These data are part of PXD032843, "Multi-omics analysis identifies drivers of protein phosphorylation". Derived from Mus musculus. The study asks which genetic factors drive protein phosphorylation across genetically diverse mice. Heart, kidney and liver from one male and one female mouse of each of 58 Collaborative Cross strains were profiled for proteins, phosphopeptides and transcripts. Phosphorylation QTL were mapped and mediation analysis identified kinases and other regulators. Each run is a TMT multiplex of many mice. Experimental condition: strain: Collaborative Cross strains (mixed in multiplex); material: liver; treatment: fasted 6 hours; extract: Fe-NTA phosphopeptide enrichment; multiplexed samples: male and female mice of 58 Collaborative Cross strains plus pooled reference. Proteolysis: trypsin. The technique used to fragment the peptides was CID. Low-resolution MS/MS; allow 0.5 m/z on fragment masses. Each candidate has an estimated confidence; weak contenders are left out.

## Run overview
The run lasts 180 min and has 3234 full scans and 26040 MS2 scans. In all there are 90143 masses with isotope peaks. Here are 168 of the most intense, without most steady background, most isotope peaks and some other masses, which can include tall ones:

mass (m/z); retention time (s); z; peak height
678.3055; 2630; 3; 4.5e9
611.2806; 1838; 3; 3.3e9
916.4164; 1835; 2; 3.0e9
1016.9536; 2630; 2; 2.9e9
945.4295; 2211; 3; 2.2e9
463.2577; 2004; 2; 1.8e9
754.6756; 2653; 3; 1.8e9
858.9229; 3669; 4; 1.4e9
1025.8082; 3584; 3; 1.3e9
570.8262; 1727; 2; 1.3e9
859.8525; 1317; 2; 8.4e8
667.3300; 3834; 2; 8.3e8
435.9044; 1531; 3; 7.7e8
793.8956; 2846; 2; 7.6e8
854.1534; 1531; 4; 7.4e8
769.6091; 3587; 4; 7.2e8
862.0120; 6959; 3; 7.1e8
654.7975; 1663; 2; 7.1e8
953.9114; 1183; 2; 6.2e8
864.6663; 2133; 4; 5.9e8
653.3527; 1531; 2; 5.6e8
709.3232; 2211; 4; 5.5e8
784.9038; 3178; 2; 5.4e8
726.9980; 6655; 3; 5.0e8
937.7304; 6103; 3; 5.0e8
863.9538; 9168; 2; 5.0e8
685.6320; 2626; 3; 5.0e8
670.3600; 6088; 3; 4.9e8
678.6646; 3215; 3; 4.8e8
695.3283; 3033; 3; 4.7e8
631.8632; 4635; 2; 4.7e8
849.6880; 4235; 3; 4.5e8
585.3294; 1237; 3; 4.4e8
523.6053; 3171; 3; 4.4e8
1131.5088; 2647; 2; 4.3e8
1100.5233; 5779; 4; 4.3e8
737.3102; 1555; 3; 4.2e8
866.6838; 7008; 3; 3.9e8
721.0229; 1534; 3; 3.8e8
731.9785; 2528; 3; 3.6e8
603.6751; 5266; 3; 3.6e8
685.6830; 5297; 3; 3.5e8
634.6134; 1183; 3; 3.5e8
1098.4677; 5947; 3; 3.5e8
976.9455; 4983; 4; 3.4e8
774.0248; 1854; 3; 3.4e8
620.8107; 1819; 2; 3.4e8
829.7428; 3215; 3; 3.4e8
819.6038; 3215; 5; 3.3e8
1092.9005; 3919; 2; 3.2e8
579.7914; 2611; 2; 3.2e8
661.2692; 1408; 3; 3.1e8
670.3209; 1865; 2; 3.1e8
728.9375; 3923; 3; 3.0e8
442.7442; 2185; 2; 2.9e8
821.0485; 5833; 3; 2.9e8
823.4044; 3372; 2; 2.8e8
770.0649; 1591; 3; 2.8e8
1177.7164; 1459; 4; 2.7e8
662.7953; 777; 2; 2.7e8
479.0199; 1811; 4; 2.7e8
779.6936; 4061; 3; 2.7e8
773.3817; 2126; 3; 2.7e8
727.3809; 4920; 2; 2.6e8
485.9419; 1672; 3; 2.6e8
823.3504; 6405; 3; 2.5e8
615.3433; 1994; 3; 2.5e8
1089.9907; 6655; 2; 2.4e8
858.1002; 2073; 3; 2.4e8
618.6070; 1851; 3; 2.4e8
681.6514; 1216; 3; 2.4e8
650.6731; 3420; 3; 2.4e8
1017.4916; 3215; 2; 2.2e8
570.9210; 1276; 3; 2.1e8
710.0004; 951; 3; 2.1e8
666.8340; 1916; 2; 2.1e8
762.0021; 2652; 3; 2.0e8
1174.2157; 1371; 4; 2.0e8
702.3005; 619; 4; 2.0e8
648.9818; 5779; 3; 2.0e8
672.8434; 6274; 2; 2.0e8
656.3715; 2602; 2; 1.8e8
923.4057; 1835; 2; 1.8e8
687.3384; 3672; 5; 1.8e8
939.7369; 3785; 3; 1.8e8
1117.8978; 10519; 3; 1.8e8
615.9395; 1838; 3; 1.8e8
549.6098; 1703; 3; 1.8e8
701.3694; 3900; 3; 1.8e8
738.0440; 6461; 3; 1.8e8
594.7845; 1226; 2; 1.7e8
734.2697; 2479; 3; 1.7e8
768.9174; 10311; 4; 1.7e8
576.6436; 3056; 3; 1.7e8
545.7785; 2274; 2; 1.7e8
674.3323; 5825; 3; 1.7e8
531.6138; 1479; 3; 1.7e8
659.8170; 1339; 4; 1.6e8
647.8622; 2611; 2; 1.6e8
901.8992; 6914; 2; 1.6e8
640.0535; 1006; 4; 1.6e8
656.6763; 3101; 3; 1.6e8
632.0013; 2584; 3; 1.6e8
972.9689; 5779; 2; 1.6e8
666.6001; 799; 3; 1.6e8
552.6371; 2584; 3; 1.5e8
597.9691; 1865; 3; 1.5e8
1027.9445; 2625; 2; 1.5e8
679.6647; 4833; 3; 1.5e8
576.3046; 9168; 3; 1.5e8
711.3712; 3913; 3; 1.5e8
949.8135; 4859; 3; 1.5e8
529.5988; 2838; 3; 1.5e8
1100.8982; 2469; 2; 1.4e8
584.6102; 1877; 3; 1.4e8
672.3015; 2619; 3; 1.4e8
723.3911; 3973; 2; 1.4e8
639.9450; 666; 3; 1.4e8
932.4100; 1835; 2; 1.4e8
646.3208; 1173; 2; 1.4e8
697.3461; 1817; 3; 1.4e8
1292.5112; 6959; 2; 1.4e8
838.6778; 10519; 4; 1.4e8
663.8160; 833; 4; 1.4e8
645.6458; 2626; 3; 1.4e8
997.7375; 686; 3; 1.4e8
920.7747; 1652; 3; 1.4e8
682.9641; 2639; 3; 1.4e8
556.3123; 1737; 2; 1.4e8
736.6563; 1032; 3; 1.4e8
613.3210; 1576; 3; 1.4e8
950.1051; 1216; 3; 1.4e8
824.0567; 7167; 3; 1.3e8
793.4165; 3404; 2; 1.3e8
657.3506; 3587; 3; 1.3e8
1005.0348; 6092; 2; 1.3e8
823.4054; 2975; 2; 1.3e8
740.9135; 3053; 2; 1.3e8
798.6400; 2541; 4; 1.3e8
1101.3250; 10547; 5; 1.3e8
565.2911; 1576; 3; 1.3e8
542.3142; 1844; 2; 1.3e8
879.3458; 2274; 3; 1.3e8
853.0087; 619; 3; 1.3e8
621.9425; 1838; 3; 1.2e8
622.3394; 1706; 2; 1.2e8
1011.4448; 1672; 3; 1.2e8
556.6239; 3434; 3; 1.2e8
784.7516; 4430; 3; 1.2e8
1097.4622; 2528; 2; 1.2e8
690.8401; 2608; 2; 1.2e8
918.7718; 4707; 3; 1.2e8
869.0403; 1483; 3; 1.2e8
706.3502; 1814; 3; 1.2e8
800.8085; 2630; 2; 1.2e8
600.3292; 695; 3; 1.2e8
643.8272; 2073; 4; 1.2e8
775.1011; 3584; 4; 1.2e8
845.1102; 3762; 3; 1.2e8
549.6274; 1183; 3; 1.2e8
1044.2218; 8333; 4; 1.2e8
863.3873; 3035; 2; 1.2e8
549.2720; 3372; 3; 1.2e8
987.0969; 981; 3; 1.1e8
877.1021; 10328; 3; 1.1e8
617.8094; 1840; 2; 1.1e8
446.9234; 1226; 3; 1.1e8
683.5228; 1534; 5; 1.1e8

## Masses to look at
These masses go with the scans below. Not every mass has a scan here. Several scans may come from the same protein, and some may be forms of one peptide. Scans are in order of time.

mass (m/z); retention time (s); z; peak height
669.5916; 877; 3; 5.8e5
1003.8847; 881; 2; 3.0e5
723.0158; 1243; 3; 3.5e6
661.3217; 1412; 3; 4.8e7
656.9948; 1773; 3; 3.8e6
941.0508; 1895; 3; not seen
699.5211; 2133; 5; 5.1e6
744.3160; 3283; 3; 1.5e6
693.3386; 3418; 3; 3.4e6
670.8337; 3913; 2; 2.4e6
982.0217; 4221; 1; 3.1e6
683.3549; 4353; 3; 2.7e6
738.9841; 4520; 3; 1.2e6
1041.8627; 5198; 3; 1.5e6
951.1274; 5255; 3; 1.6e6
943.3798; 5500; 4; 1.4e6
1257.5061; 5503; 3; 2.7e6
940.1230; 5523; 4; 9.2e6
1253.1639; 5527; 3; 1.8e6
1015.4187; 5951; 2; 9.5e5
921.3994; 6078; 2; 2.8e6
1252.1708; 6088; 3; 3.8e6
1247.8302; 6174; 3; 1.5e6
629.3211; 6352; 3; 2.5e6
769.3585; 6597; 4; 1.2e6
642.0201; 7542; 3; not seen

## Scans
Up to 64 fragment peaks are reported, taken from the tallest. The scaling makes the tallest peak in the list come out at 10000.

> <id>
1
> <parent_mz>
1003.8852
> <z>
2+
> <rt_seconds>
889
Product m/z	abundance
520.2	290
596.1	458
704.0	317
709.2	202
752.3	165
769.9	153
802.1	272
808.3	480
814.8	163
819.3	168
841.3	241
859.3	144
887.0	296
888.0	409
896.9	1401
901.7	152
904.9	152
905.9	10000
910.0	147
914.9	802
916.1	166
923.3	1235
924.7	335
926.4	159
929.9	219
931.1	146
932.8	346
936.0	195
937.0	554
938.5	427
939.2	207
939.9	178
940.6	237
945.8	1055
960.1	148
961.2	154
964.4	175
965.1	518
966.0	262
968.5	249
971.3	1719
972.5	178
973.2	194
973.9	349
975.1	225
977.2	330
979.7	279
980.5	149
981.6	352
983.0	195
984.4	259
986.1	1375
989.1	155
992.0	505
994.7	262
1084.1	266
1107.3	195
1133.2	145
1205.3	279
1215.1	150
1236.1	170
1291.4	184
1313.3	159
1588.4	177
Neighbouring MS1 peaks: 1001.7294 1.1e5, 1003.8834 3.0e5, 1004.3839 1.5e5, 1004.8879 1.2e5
Matched peaks:
520.2	y4
802.1	y6
1084.1	y8
596.1	b3
709.2	b4
808.3	b5
923.3	b6
1205.3	b8
704.0	y6-H3PO4
986.1	y8-H3PO4
1313.3	y11-H3PO4
1107.3	b8-H3PO4
994.7	prec-H2O^2
Possible identities:
1) (tmt)-HNDIVDS(ph)DS(ph)DTEDR (prob. 0.95)
Protein: Nucleolar protein 14 (Nop14, Q8R3N1)

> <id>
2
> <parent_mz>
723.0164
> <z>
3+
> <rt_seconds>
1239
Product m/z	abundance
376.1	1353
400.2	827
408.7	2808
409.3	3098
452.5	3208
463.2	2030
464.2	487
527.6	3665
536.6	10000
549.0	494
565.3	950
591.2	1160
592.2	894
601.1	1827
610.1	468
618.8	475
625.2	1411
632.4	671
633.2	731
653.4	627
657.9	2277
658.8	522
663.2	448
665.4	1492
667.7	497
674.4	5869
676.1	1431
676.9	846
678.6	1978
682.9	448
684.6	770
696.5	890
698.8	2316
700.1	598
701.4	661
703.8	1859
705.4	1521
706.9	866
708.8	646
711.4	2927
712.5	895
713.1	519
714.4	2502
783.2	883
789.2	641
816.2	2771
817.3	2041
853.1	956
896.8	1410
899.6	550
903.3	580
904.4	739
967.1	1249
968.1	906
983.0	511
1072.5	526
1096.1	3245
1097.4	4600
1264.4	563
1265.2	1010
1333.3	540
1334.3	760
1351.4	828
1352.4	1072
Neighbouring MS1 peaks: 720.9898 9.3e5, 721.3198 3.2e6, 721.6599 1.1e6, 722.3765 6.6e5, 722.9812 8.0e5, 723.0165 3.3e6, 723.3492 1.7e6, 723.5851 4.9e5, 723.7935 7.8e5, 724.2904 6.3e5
Matched peaks:
376.1	y1
463.2	y2
591.2	y3
816.2	y5
408.7	y5^2
903.3	y6
452.5	y6^2
536.6	y8^2
601.1	y9^2
665.4	y10^2
967.1	b7
1096.1	b8
1264.4	b10
1351.4	b11
853.1	b14^2
896.8	b15^2
1333.3	b11-H2O
676.1	b11^2 or b12-H3PO4^2
464.2	y2+i
968.1	b7+i
Possible identities:
1) (tmt)-ASS(ph)PEGEEPASPQQSK(tmt) (prob. 0.80)
2) (tmt)-AS(ph)SPEGEEPASPQQSK(tmt) (prob. 0.20)
The fragments leave the site open.
Protein: Partitioning defective 3 homolog B (Pard3b, Q9CSB4)

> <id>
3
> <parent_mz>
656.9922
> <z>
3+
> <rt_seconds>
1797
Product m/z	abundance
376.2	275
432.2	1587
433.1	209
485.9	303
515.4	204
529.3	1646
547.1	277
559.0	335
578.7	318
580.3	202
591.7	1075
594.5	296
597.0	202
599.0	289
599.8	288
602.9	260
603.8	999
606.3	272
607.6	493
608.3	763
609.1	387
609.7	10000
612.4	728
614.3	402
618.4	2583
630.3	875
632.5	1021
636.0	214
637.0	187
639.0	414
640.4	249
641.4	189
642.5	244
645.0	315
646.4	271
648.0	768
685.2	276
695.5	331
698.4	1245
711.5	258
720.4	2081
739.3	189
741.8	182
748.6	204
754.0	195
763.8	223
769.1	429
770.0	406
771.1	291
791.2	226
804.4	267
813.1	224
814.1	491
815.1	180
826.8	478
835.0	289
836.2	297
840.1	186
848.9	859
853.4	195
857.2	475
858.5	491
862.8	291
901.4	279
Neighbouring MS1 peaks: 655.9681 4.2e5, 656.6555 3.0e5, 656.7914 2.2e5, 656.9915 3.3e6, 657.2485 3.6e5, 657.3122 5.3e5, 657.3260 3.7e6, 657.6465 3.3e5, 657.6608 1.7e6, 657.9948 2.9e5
Matched peaks:
432.2	y4
901.4	b7
720.4	b12-H3PO4^2
848.9	b15-H3PO4^2
529.3	b8^2 or y5-H2O
433.1	y4+i
Possible identities:
1) (tmt)-TGPSLSERPTS(ph)DSVAR (prob. 0.70)
2) (tmt)-TGPSLSERPT(ph)SDSVAR (prob. 0.25)
The fragments leave the site open.
Protein: Ras association domain-containing protein 8 (Rassf8, Q8CJ96)

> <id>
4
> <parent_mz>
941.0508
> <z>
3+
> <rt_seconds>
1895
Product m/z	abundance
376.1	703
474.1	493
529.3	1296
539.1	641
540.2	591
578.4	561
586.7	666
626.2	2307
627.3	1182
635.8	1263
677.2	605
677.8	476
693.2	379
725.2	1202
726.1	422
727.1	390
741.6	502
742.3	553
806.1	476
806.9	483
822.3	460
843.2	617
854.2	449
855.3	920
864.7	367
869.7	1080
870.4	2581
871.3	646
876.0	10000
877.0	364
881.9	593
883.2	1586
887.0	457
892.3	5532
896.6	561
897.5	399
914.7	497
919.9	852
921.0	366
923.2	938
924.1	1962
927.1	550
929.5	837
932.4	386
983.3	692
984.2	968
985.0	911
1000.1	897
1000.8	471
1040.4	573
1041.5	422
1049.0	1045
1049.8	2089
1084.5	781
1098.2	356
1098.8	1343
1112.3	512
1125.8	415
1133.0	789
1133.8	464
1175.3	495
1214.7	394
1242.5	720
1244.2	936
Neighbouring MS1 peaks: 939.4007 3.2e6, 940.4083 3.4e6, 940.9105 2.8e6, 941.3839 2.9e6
Matched peaks:
376.1	y1
626.2	y3
725.2	y4
474.1	b2
635.8	b8^2
919.9	b12^2
984.2	b13^2
1049.0	b14^2
1098.8	b15^2
529.3	b7-H3PO4^2
586.7	b8-H3PO4^2
1000.1	b14-H3PO4^2
1049.8	b15-H3PO4^2
855.3	b11^2 or b5-H2O
627.3	y3+i
726.1	y4+i
Possible identities:
1) (tmt)-EDRENS(ph)DDT(ph)EEEEEVSYK(tmt) (prob. 0.99)
Protein: Zinc finger protein 652 (Znf652, Q5DU09)

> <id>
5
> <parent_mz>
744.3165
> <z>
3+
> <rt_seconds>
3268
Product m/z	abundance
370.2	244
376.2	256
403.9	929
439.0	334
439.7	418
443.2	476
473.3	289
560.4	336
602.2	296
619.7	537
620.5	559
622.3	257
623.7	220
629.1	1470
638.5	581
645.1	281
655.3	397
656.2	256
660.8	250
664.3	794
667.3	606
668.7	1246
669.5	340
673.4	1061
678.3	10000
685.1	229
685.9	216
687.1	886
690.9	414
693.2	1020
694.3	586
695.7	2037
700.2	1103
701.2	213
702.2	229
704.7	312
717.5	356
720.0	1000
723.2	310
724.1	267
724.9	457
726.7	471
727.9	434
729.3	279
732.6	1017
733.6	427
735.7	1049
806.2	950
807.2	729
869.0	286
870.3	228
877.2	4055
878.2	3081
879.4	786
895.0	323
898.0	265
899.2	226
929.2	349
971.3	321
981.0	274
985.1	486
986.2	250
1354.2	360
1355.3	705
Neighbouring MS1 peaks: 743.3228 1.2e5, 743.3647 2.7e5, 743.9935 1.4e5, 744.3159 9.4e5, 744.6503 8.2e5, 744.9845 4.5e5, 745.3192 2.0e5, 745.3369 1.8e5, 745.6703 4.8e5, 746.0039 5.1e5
Matched peaks:
602.2	y4
898.0	y6
985.1	y7
629.1	y10^2
1354.2	y11
622.3	b4
693.2	b5
806.2	b6
403.9	b6^2
877.2	b7
623.7	b11^2
667.3	b12^2
668.7	y11-H2O^2
664.3	y12-H3PO4^2
694.3	b5+i
986.2	y7+i
Possible identities:
1) (tmt)-GGDYALAPGSQSS(ph)EM(ox)S(ph)LR (prob. 0.70)
2) (tmt)-GGDYALAPGSQS(ph)SEM(ox)S(ph)LR (prob. 0.15)
3) (tmt)-GGDYALAPGS(ph)QSSEM(ox)S(ph)LR (prob. 0.05)
The fragments leave the site open.
Protein: H-2 class I histocompatibility antigen, D-B alpha chain (H2-D1, P01899) (or a close relative)

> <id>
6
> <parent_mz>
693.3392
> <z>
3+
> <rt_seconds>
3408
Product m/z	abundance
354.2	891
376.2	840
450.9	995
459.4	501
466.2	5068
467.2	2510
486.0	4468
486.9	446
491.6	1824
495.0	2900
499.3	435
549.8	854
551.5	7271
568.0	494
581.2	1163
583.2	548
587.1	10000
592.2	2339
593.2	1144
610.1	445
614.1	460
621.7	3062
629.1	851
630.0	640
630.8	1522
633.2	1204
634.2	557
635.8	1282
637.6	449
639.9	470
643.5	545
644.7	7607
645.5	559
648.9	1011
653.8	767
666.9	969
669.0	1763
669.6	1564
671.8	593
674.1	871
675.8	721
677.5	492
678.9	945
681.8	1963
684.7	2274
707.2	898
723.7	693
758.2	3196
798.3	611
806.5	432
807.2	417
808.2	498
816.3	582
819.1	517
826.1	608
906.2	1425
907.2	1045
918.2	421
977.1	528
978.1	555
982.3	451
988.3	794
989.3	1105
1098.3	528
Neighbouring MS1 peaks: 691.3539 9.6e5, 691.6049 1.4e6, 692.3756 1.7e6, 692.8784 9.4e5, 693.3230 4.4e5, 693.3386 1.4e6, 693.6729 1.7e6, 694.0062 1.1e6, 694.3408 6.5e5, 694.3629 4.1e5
Matched peaks:
466.2	y4
633.2	y5
906.2	y8
581.2	y11^2
816.3	b5
551.5	b8^2
587.1	b9^2
592.2	y6-H3PO4
758.2	b13-H3PO4^2
806.5	b14-H3PO4^2
593.2	y6-H3PO4+i
634.2	y5+i
907.2	y8+i
Possible identities:
1) (tmt)-QTEEVTALASEGS(ph)PPPR (prob. 0.90)
Protein: Nuclear exosome regulator NRDE2 (Nrde2, Q80XC6)

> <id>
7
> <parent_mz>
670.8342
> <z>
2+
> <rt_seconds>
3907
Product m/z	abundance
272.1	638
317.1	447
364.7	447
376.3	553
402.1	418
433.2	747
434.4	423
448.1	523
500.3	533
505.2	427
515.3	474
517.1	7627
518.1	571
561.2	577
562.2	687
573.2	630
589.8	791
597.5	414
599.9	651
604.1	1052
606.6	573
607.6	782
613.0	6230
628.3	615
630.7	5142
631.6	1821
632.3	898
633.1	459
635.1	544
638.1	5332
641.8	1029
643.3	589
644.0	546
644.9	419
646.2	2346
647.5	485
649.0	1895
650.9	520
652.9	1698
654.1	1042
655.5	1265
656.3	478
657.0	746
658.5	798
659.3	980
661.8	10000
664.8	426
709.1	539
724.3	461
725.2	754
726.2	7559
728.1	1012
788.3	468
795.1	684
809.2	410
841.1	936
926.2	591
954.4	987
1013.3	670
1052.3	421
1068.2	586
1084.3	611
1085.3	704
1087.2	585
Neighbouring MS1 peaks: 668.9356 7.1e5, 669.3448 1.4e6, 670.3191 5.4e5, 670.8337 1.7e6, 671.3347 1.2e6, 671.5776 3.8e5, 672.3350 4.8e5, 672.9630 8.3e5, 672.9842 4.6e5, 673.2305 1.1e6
Matched peaks:
402.1	y3
515.3	y4
726.2	y6
317.1	b1
448.1	b2
272.1	y2-NH3
517.1	b3-H3PO4
809.2	b5-NH3
954.4	b7-H3PO4
661.8	prec-H2O^2
518.1	b3-H3PO4+i
Possible identities:
1) (tmt)-SMS(ph)PNLLNR (prob. 0.99)
Protein: Isoform 5 of Meiosis regulator and mRNA stability factor 1 (Marf1, Q8BJ34-5)

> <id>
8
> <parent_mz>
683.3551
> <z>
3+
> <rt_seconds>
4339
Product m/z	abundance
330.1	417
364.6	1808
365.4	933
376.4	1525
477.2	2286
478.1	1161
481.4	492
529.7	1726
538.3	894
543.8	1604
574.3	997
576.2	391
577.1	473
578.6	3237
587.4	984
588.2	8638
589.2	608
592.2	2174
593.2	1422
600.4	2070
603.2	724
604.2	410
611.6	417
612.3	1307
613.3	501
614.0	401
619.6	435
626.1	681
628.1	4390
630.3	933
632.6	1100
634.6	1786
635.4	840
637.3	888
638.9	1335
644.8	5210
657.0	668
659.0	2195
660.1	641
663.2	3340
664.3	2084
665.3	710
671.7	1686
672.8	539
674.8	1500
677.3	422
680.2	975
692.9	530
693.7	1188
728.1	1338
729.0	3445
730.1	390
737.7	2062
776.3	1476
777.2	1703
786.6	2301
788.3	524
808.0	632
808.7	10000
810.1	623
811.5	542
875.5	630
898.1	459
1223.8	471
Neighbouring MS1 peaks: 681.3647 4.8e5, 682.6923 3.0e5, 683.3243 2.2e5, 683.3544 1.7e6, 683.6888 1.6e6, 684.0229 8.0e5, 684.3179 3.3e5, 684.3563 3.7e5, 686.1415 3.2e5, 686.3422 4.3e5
Matched peaks:
477.2	y2
592.2	y3
663.2	y4
776.3	y5
875.5	y6
612.3	y9^2
330.1	b4^2
543.8	b7^2
693.7	b10^2
729.0	b11^2
786.6	b12^2
674.8	y11-H3PO4^2
364.6	b5-H3PO4^2
538.3	b8-H3PO4^2
588.2	b9-H3PO4^2
644.8	b10-H3PO4^2
680.2	b11-H3PO4^2
737.7	b12-H3PO4^2
777.2	b12-H2O^2
788.3	b13-H3PO4^2
578.6	b8-H2O^2 or b8-NH3^2
628.1	b9-H2O^2 or b9-NH3^2
Possible identities:
1) (tmt)-RESGS(ph)PYSVLADTK(tmt) (prob. 0.90)
2) (tmt)-RES(ph)GSPYSVLADTK(tmt) (prob. 0.05)
The fragments leave the site open.
Protein: Zinc finger protein 652 (Znf652, Q5DU09)

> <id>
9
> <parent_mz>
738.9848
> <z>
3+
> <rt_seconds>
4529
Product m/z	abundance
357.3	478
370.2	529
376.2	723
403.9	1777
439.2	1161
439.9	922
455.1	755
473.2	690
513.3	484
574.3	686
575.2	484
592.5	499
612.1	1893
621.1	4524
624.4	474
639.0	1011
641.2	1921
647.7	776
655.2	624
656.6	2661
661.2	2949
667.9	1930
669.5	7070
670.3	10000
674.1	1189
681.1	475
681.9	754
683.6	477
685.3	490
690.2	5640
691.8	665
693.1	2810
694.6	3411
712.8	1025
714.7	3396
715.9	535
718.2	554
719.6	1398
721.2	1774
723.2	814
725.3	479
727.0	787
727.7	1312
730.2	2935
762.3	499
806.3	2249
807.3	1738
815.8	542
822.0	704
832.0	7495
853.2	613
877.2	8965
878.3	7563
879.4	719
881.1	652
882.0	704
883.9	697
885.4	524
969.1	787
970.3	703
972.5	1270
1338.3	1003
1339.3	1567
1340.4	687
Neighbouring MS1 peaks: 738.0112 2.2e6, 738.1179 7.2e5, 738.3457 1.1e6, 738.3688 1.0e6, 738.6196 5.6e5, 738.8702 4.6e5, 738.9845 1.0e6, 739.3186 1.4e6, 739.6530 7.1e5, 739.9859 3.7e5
Matched peaks:
455.1	y3
882.0	y6
969.1	y7
592.5	y9^2
621.1	y10^2
1338.3	y11
669.5	y11^2
693.1	b5
806.3	b6
403.9	b6^2
877.2	b7
439.2	b7^2
357.3	y3-H3PO4
612.1	y10-H2O^2
712.8	y13-H3PO4^2
832.0	b15-H3PO4^2
661.2	y11-NH3^2 or y11-H2O^2
Possible identities:
1) (tmt)-GGDYALAPGSQSS(ph)EMS(ph)LR (prob. 0.45)
2) (tmt)-GGDYALAPGSQS(ph)SEMS(ph)LR (prob. 0.30)
3) (tmt)-GGDYALAPGS(ph)QSSEMS(ph)LR (prob. 0.10)
4) other (prob. 0.15)
The fragments leave the site open.
Protein: H-2 class I histocompatibility antigen, D-B alpha chain (H2-D1, P01899) (or a close relative)

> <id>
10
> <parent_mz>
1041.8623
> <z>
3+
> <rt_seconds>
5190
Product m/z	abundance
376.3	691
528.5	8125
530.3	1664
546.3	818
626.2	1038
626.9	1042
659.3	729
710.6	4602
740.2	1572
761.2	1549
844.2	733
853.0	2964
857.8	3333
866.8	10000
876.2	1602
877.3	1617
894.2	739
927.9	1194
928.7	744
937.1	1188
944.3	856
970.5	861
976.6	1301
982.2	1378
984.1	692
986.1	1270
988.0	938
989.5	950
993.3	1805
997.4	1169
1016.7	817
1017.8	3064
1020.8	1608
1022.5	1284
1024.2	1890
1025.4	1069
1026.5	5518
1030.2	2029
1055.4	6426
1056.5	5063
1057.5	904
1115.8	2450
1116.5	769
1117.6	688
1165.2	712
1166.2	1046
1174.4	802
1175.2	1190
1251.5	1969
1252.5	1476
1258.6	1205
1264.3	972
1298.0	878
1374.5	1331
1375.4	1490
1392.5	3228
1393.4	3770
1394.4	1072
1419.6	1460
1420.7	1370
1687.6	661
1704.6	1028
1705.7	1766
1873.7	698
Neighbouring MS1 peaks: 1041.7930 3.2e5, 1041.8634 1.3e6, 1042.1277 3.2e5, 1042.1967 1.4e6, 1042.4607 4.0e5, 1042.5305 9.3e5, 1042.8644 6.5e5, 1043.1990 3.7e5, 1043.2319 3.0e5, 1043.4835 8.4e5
Matched peaks:
376.3	y1
546.3	y3
1055.4	y8
528.5	y8^2
1251.5	y10
626.2	y10^2
1419.6	y12
710.6	y12^2
761.2	y13^2
866.8	y15^2
1115.8	y20^2
1166.2	y21^2
1258.6	y23^2
894.2	b6
1264.3	b10
1392.5	b11
1704.6	b14
853.0	b14^2
937.1	b16^2
876.2	b6-H2O
1375.4	b11-NH3
1687.6	b14-NH3
927.9	b16-H2O^2
976.6	b17-H2O^2
986.1	b18-H3PO4^2
1030.2	b8-H2O or y18-NH3^2
1374.5	b25^2 or b11-H2O
1056.5	y8+i
1252.5	y10+i
1420.7	y12+i
Possible identities:
1) (tmt)-TPT(ph)PSTPGDTQPNTPAPVPPAEDGIK(tmt) (prob. 0.55)
2) (tmt)-T(ph)PTPSTPGDTQPNTPAPVPPAEDGIK(tmt) (prob. 0.25)
3) other (prob. 0.20)
The fragments leave the site open.
Protein: Chromodomain-helicase-DNA-binding protein 4 (Chd4, Q6PDQ2), if the peptide is right

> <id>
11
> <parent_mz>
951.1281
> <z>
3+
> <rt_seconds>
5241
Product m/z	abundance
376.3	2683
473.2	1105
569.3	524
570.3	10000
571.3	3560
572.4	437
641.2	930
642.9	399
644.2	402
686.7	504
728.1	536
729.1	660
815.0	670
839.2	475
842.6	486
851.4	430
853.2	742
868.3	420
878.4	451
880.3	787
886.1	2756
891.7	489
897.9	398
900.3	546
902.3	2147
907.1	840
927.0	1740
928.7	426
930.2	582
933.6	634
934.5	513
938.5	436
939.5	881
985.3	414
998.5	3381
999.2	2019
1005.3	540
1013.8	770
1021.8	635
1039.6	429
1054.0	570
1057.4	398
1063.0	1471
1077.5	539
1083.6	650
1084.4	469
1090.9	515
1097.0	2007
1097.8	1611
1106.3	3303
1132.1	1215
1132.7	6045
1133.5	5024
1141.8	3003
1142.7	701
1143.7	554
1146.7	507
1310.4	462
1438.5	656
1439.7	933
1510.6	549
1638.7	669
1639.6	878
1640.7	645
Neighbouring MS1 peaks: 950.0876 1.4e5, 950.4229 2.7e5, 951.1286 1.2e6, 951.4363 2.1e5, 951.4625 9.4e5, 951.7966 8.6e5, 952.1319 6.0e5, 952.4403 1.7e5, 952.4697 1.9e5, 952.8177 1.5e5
Matched peaks:
376.3	y1
473.2	y2
570.3	y3
641.2	y4
886.1	y14^2
644.2	b4
1438.5	b11
1638.7	b13
998.5	b16^2
1106.3	b18^2
1141.8	b19^2
938.5	y7-NH3
1097.0	b18-H2O^2
1132.7	b19-H2O^2
571.3	y3+i
Possible identities:
1) (tmt)-DVAEGNVS(ph)DLEAEEEVQSAPPK(tmt) (prob. 0.99)
Protein: TELO2-interacting protein 1 homolog (Tti1, Q91V83)

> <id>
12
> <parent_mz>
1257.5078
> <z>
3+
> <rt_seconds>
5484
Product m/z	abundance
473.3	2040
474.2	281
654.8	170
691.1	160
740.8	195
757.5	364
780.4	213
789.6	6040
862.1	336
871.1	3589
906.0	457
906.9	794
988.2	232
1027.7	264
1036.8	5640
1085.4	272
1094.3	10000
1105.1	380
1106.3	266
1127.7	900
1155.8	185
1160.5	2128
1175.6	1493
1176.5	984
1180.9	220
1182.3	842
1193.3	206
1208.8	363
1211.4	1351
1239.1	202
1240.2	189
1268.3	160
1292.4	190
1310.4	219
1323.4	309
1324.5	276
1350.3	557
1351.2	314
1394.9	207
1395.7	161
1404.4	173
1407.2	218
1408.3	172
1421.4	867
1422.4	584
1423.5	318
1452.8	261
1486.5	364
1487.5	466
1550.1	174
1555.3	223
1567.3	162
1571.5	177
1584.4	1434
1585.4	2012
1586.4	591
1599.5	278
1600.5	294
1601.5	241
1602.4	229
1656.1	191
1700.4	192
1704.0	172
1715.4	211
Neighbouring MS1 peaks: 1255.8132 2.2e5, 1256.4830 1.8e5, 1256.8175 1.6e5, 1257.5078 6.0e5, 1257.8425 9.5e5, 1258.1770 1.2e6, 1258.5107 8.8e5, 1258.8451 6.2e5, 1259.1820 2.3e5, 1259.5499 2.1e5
Matched peaks:
473.3	y2
789.6	y12^2
871.1	y13^2
1036.8	y16^2
1094.3	y17^2
1175.6	y18^2
1211.4	y19^2
1160.5	y28^3
1350.3	b11
1421.4	b12
1584.4	b13
1323.4	b12-H3PO4
1486.5	b13-H3PO4
1127.7	y27^3 or y28-H3PO4^3
474.2	y2+i
1324.5	b12-H3PO4+i
1351.2	b11+i
1422.4	b12+i
Possible identities:
1) (ac)-SYPADDYES(ph)EAAYDPYAYPGDYDM(ox)HTGDPK(tmt) (prob. 0.90)
2) (ac)-S(ph)YPADDYESEAAYDPYAYPGDYDM(ox)HTGDPK(tmt) (prob. 0.05)
The fragments leave the site open.
Protein: Eukaryotic translation initiation factor 3 subunit L (Eif3l, Q8QZY1)

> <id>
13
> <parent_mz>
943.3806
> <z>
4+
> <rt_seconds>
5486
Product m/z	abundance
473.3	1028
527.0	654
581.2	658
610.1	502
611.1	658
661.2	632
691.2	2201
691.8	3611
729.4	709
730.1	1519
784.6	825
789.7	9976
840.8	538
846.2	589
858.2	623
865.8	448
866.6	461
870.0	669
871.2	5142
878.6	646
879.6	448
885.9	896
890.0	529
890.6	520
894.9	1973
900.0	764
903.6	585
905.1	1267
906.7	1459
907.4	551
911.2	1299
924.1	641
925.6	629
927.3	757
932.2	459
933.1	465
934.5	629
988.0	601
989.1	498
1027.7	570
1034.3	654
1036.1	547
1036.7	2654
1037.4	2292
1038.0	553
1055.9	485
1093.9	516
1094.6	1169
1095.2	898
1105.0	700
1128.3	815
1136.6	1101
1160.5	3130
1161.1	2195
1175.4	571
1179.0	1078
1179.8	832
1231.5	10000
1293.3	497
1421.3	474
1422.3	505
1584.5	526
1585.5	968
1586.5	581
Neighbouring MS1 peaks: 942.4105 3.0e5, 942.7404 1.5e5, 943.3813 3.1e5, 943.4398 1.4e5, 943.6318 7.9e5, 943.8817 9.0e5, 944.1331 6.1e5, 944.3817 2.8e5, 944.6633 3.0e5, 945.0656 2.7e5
The same neutral mass as scan 12, at another charge and at about the same time. A modification may sit on another residue here, which would move the fragments between the two sites. Recurring here: scan 12's b13, y2, y12^2, y13^2, y16^2, y17^2, y18^2 and y28^3.
Matched peaks:
473.3	y2
789.7	y12^2
871.2	y13^2
906.7	y14^2
988.0	y15^2
1036.7	y16^2
1093.9	y17^2
1175.4	y18^2
1160.5	y28^3
691.2	b6
1421.3	b12
1584.5	b13
1231.5	b21^2
729.4	y5-NH3
890.0	b15-H2O^2
1422.3	b12+i
Possible identities:
1) (ac)-SYPADDY(ph)ESEAAYDPYAYPGDYDM(ox)HTGDPK(tmt) (prob. 0.55)
2) (ac)-SYPADDYES(ph)EAAYDPYAYPGDYDM(ox)HTGDPK(tmt) (prob. 0.20)
3) (ac)-SY(ph)PADDYESEAAYDPYAYPGDYDM(ox)HTGDPK(tmt) (prob. 0.05)
4) other (prob. 0.20)
The fragments leave the site open.
Protein: Eukaryotic translation initiation factor 3 subunit L (Eif3l, Q8QZY1), if the peptide is right

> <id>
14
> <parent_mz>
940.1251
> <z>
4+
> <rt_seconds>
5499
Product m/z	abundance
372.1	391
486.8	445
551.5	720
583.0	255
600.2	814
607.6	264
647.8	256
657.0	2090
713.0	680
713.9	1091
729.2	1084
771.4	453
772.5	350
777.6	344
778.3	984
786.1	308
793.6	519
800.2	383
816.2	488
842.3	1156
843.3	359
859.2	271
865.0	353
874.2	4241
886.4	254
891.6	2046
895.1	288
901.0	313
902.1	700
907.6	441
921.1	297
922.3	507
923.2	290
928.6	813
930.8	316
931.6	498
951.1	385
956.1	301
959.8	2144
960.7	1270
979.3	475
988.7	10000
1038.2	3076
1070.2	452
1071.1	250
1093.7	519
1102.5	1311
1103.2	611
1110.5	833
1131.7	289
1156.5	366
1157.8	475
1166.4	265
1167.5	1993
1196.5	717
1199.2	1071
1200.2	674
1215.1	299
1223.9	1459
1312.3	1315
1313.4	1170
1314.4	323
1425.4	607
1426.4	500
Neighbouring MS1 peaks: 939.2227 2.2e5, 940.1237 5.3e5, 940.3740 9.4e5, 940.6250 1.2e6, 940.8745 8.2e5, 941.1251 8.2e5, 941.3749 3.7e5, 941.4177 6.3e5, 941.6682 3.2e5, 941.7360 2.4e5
Matched peaks:
874.2	y13^2
931.6	y14^2
959.8	y15^2
988.7	y16^2
1038.2	y17^2
1102.5	y18^2
1223.9	y20^2
1070.2	b7
600.2	b8^2
1312.3	b9
657.0	b9^2
842.3	b12^2
1110.5	b18-H2O^2
778.3	y19^3 or b11^2
1199.2	b8 or b20-H3PO4^2
1071.1	b7+i
1313.4	b9+i
Possible identities:
1) (tmt)-EDNS(ph)EGEEILEEVGGDPEEEDDHHM(ox)EFC(cam)R (prob. 0.98)
Protein: Chromodomain-helicase-DNA-binding protein 4 (Chd4, Q6PDQ2)

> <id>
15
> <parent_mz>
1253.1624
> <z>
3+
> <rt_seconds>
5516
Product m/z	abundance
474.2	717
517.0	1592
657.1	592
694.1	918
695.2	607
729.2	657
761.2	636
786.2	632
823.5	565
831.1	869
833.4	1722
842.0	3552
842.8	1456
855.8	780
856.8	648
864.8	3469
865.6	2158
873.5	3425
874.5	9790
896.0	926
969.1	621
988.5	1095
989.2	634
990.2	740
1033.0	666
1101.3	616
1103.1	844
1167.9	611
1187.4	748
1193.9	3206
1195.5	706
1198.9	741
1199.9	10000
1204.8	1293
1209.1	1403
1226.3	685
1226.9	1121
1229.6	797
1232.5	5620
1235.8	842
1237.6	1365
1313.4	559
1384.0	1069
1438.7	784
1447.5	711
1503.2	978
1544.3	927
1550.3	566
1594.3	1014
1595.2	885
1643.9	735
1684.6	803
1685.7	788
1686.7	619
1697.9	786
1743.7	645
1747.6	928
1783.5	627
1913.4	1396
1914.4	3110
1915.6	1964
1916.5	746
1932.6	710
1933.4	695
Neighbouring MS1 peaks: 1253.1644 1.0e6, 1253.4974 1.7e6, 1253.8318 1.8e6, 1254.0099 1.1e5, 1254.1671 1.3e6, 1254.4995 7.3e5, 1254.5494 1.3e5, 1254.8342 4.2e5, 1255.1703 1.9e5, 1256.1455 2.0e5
Matched peaks:
517.0	y7^2
988.5	y16^2
474.2	b2
786.2	b5-H3PO4
1199.9	b20-H3PO4^2
Possible identities:
1) (tmt)-EDNS(ph)EGEEILEEVGGDPEEEDDHHM(ox)EFC(cam)R (prob. 0.90)
Protein: Chromodomain-helicase-DNA-binding protein 4 (Chd4, Q6PDQ2)

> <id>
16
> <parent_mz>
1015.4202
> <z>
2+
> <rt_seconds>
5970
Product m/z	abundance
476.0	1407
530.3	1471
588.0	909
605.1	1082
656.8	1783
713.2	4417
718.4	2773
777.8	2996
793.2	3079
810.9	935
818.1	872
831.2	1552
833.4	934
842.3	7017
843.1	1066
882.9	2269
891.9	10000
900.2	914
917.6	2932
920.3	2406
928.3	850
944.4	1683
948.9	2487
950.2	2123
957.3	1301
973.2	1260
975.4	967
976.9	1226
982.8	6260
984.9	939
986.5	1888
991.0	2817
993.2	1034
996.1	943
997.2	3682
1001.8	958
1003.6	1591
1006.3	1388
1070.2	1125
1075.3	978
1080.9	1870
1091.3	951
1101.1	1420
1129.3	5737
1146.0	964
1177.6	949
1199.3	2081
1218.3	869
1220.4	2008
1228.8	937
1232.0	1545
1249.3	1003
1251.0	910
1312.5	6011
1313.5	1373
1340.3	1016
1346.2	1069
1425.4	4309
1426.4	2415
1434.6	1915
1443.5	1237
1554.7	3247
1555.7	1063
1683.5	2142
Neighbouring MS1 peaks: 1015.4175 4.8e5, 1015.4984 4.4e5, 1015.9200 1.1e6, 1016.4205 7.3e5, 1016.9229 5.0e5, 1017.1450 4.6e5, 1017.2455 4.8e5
Matched peaks:
476.0	y5
605.1	y6
718.4	y7
831.2	y8
1070.2	b7
1199.3	b8
1312.5	b9
1425.4	b10
1554.7	b11
1683.5	b12
1006.3	prec-H2O^2
1313.5	b9+i
1426.4	b10+i
1555.7	b11+i
Possible identities:
1) (tmt)-EDNS(ph)EGEEILEEVGGD (prob. 0.99)
Protein: Chromodomain-helicase-DNA-binding protein 4 (Chd4, Q6PDQ2)

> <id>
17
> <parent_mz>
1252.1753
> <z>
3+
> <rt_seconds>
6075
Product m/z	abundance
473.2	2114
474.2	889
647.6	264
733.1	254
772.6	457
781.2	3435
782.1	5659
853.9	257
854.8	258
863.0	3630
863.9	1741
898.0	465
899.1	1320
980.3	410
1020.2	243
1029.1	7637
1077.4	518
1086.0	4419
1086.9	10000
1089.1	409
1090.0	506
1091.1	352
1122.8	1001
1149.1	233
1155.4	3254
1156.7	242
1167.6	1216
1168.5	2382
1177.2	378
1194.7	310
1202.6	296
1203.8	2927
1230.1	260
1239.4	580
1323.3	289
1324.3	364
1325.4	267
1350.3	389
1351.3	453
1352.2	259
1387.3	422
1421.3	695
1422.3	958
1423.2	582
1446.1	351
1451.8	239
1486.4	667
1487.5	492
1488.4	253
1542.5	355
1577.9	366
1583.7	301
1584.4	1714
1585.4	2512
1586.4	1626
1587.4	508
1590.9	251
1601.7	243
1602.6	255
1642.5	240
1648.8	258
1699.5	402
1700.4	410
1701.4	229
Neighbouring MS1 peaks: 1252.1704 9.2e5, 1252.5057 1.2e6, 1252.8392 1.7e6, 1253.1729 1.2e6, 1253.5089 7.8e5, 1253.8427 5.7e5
Matched peaks:
473.2	y2
781.2	y12^2
863.0	y13^2
1086.0	y17^2
1167.6	y18^2
1122.8	y27^3
1350.3	b11
1421.3	b12
1584.4	b13
1699.5	b14
899.1	b15^2
1323.3	b12-H3PO4
1486.4	b13-H3PO4
1387.3	b24-H3PO4^2
474.2	y2+i
1487.5	b13-H3PO4+i
1700.4	b14+i
Possible identities:
1) (ac)-SYPADDYES(ph)EAAYDPYAYPGDYDMHTGDPK(tmt) (prob. 0.50)
2) (ac)-S(ph)YPADDYESEAAYDPYAYPGDYDMHTGDPK(tmt) (prob. 0.40)
The fragments leave the site open.
Protein: Eukaryotic translation initiation factor 3 subunit L (Eif3l, Q8QZY1)

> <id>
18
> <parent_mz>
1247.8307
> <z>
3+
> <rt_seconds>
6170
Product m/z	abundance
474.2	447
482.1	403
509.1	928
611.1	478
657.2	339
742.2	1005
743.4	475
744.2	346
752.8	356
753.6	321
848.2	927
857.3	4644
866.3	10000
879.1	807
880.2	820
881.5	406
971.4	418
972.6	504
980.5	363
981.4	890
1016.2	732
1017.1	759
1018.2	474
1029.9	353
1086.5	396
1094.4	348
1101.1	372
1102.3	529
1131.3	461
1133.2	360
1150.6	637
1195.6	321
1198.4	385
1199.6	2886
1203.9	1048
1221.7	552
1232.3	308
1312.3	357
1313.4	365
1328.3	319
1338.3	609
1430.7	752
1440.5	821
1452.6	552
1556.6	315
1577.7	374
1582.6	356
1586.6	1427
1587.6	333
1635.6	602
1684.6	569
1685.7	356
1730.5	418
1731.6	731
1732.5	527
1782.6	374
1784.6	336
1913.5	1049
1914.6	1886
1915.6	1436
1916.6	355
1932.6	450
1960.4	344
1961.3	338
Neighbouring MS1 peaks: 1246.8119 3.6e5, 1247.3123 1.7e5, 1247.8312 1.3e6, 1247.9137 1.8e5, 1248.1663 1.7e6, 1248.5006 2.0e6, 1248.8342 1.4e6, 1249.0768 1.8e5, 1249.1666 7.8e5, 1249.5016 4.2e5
Compared with scan 15, the neutral mass is about 16.00 Da lighter. Recurring here: scan 15's b2. Moved by the same mass, divided by the ion's charge: scan 15's y7^2 to 509.1, y16^2 to 980.5.
Matched peaks:
482.1	y3
611.1	y4
742.2	y5
879.1	y6
1016.2	y7
509.1	y7^2
1131.3	y8
752.8	y11^2
1730.5	y13
980.5	y16^2
1029.9	y17^2
1094.4	y18^2
848.2	y21^3
1577.7	y26^2
474.2	b2
1312.3	b9
1782.6	b13
657.2	b4-H3PO4
1684.6	b13-H3PO4
1199.6	b20-H3PO4^2
866.3	b5-H2O or y13^2
1313.4	b9+i
1685.7	b13-H3PO4+i
Possible identities:
1) (tmt)-EDNS(ph)EGEEILEEVGGDPEEEDDHHMEFC(cam)R (prob. 0.99)
Protein: Chromodomain-helicase-DNA-binding protein 4 (Chd4, Q6PDQ2)

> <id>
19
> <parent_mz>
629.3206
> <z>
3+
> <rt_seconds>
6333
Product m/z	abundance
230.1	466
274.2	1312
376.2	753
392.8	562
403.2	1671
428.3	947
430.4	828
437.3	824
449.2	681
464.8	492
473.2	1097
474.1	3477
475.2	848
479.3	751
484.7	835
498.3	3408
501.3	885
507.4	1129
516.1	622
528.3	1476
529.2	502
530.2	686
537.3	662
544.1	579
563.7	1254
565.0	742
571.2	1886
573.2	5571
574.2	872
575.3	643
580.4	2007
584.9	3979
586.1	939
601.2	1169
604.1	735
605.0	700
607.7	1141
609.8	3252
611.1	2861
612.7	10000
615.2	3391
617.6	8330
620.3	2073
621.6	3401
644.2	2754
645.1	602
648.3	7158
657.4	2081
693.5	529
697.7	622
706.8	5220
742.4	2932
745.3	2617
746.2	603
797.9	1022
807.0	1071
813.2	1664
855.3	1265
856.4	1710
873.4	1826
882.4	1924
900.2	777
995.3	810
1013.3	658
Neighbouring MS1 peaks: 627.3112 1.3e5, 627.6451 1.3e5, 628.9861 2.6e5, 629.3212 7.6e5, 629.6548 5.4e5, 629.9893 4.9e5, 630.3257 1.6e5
Matched peaks:
403.2	y3
474.1	y4
573.2	y5
644.2	y6
745.3	y7
873.4	y8
437.3	y8^2
537.3	y10^2
813.2	b5
900.2	b6
1013.3	b7
507.4	b7^2
621.6	b9^2
657.4	b10^2
706.8	b11^2
742.4	b12^2
807.0	b13^2
856.4	b14^2
428.3	y8-H2O^2
484.7	y9-H2O^2
528.3	y10-H2O^2
473.2	b3-H3PO4
498.3	b7-H2O^2
612.7	b9-H2O^2
648.3	b10-H2O^2
697.7	b11-H2O^2
797.9	b13-H2O^2
571.2	b3 or b8^2
475.2	y4+i
574.2	y5+i
645.1	y6+i
746.2	y7+i
Possible identities:
1) (tmt)-SS(ph)SLESLQTAVAEVR (prob. 0.65)
2) (tmt)-S(ph)SSLESLQTAVAEVR (prob. 0.20)
3) (tmt)-SSS(ph)LESLQTAVAEVR (prob. 0.10)
The fragments leave the site open.
Protein: Partitioning defective 3 homolog B (Pard3b, Q9CSB4)

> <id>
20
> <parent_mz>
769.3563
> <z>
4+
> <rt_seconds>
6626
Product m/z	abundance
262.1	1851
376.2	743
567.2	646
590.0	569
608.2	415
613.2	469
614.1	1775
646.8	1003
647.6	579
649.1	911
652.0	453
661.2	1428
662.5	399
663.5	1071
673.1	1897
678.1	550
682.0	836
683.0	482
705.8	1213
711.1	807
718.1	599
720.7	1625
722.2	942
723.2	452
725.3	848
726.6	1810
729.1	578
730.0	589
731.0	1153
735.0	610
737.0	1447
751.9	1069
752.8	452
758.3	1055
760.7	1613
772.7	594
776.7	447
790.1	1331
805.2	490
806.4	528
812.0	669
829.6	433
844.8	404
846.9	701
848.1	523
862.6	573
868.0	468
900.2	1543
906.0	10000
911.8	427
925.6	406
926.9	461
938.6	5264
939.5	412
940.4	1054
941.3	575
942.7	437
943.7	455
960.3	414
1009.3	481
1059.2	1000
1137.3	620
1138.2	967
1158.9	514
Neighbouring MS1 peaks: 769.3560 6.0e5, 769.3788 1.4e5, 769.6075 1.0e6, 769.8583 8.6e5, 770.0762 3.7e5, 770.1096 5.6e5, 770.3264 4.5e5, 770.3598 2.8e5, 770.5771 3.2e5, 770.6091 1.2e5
Matched peaks:
262.1	y2
661.2	y5
960.3	y8
646.8	y15^3
649.1	b3
720.7	b9^2
705.8	b14^3
900.2	b19^3
938.6	b20^3
758.3	y6-H2O
846.9	y14-H3PO4^2
812.0	b11-H3PO4^2
940.4	b13-H3PO4^2
673.1	b14-H3PO4^3
906.0	b20-H3PO4^3
614.1	y15-H3PO4^3 or y10^2
Possible identities:
1) (tmt)-YQQPFEDFRIS(ph)QEHLADHFDSR (prob. 0.98)
Protein: 1-phosphatidylinositol 4,5-bisphosphate phosphodiesterase gamma-1 (Plcg1, Q62077)

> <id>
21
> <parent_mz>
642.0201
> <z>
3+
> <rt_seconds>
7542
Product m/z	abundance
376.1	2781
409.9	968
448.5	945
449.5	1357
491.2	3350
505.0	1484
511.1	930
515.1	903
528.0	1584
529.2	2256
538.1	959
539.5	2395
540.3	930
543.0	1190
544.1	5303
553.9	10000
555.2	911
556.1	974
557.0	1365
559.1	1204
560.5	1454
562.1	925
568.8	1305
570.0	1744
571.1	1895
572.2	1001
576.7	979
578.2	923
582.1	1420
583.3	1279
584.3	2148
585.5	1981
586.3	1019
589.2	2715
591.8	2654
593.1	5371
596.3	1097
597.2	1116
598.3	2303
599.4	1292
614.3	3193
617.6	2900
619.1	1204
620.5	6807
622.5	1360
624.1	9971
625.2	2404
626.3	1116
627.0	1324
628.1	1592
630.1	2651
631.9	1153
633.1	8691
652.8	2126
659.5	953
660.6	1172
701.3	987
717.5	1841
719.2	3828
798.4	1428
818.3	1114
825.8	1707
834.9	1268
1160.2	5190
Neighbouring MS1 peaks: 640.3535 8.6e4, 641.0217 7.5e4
Matched peaks:
376.1	y1
491.2	y2
620.5	y3
719.2	y4
818.3	y5
409.9	y5^2
553.9	b8^2
717.5	b11^2
701.3	y4-H2O
584.3	b4-H2O
798.4	b6-H3PO4
448.5	b7-H3PO4^2 or b6^2
652.8	b10^2 or y9-H2O^2
Possible identities:
1) (tmt)-SAVDLT(ph)PIVVEDK(tmt) (prob. 0.55)
2) (tmt)-S(ph)AVDLTPIVVEDK(tmt) (prob. 0.45)
The fragments leave the site open.
Protein: Chromodomain-helicase-DNA-binding protein 4 (Chd4, Q6PDQ2)

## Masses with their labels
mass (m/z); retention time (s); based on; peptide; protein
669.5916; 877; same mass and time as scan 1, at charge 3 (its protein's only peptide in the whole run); (tmt)-HNDIVDS(ph)DS(ph)DTEDR; Nop14 (rests on one peptide)
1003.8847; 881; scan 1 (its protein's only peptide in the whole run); (tmt)-HNDIVDS(ph)DS(ph)DTEDR; Nop14 (rests on one peptide)
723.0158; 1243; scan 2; (tmt)-ASS(ph)PEGEEPASPQQSK(tmt) (site uncertain); Pard3b
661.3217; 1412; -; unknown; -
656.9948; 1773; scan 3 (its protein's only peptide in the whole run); (tmt)-TGPSLSERPTS(ph)DSVAR (site uncertain); Rassf8 (rests on one peptide)
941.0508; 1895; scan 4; (tmt)-EDRENS(ph)DDT(ph)EEEEEVSYK(tmt); Znf652
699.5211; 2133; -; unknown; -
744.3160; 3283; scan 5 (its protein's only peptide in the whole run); (tmt)-GGDYALAPGSQSS(ph)EM(ox)S(ph)LR (site uncertain); H2-D1 (or a close relative) (rests on one peptide)
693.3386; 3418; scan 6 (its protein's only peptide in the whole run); (tmt)-QTEEVTALASEGS(ph)PPPR; Nrde2 (rests on one peptide)
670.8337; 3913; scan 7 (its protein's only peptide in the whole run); (tmt)-SMS(ph)PNLLNR; Marf1 (rests on one peptide)
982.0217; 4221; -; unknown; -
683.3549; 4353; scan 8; (tmt)-RESGS(ph)PYSVLADTK(tmt) (site uncertain); Znf652
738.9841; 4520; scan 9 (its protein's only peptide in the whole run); (tmt)-GGDYALAPGSQSS(ph)EMS(ph)LR (site uncertain); H2-D1 (or a close relative) (rests on one peptide)
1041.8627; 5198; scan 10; (tmt)-TPT(ph)PSTPGDTQPNTPAPVPPAEDGIK(tmt) (uncertain); Chd4, if the peptide is right
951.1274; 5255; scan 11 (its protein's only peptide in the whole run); (tmt)-DVAEGNVS(ph)DLEAEEEVQSAPPK(tmt); Tti1 (rests on one peptide)
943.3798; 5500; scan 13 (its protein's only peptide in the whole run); (ac)-SYPADDY(ph)ESEAAYDPYAYPGDYDM(ox)HTGDPK(tmt) (uncertain); Eif3l, if the peptide is right (rests on one peptide)
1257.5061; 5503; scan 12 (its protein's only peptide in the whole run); (ac)-SYPADDYES(ph)EAAYDPYAYPGDYDM(ox)HTGDPK(tmt) (site uncertain); Eif3l (rests on one peptide)
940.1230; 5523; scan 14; (tmt)-EDNS(ph)EGEEILEEVGGDPEEEDDHHM(ox)EFC(cam)R; Chd4
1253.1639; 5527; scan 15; (tmt)-EDNS(ph)EGEEILEEVGGDPEEEDDHHM(ox)EFC(cam)R; Chd4
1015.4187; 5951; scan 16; (tmt)-EDNS(ph)EGEEILEEVGGD; Chd4
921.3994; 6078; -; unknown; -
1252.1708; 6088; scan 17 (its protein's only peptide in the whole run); (ac)-SYPADDYES(ph)EAAYDPYAYPGDYDMHTGDPK(tmt) (site uncertain); Eif3l (rests on one peptide)
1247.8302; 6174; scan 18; (tmt)-EDNS(ph)EGEEILEEVGGDPEEEDDHHMEFC(cam)R; Chd4
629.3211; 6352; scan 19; (tmt)-SS(ph)SLESLQTAVAEVR (site uncertain); Pard3b
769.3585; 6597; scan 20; (tmt)-YQQPFEDFRIS(ph)QEHLADHFDSR; Plcg1
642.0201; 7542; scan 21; (tmt)-SAVDLT(ph)PIVVEDK(tmt) (site uncertain); Chd4

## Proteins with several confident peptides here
- Scans 2 and 19: 2 peptides of Partitioning defective 3 homolog B (Pard3b, Q9CSB4). These scans cover residues 336-351 and 744-758 of its 1203 residues.
- Scans 4 and 8: 2 peptides of Zinc finger protein 652 (Znf652, Q5DU09). These scans cover residues 53-66 and 95-112 of its 608 residues.
- Scans 14, 15, 16, 18 and 21: 3 peptides of Chromodomain-helicase-DNA-binding protein 4 (Chd4, Q6PDQ2). These scans cover residues 418-446 and 1651-1663 of its 1915 residues. Scan 10 may belong here too.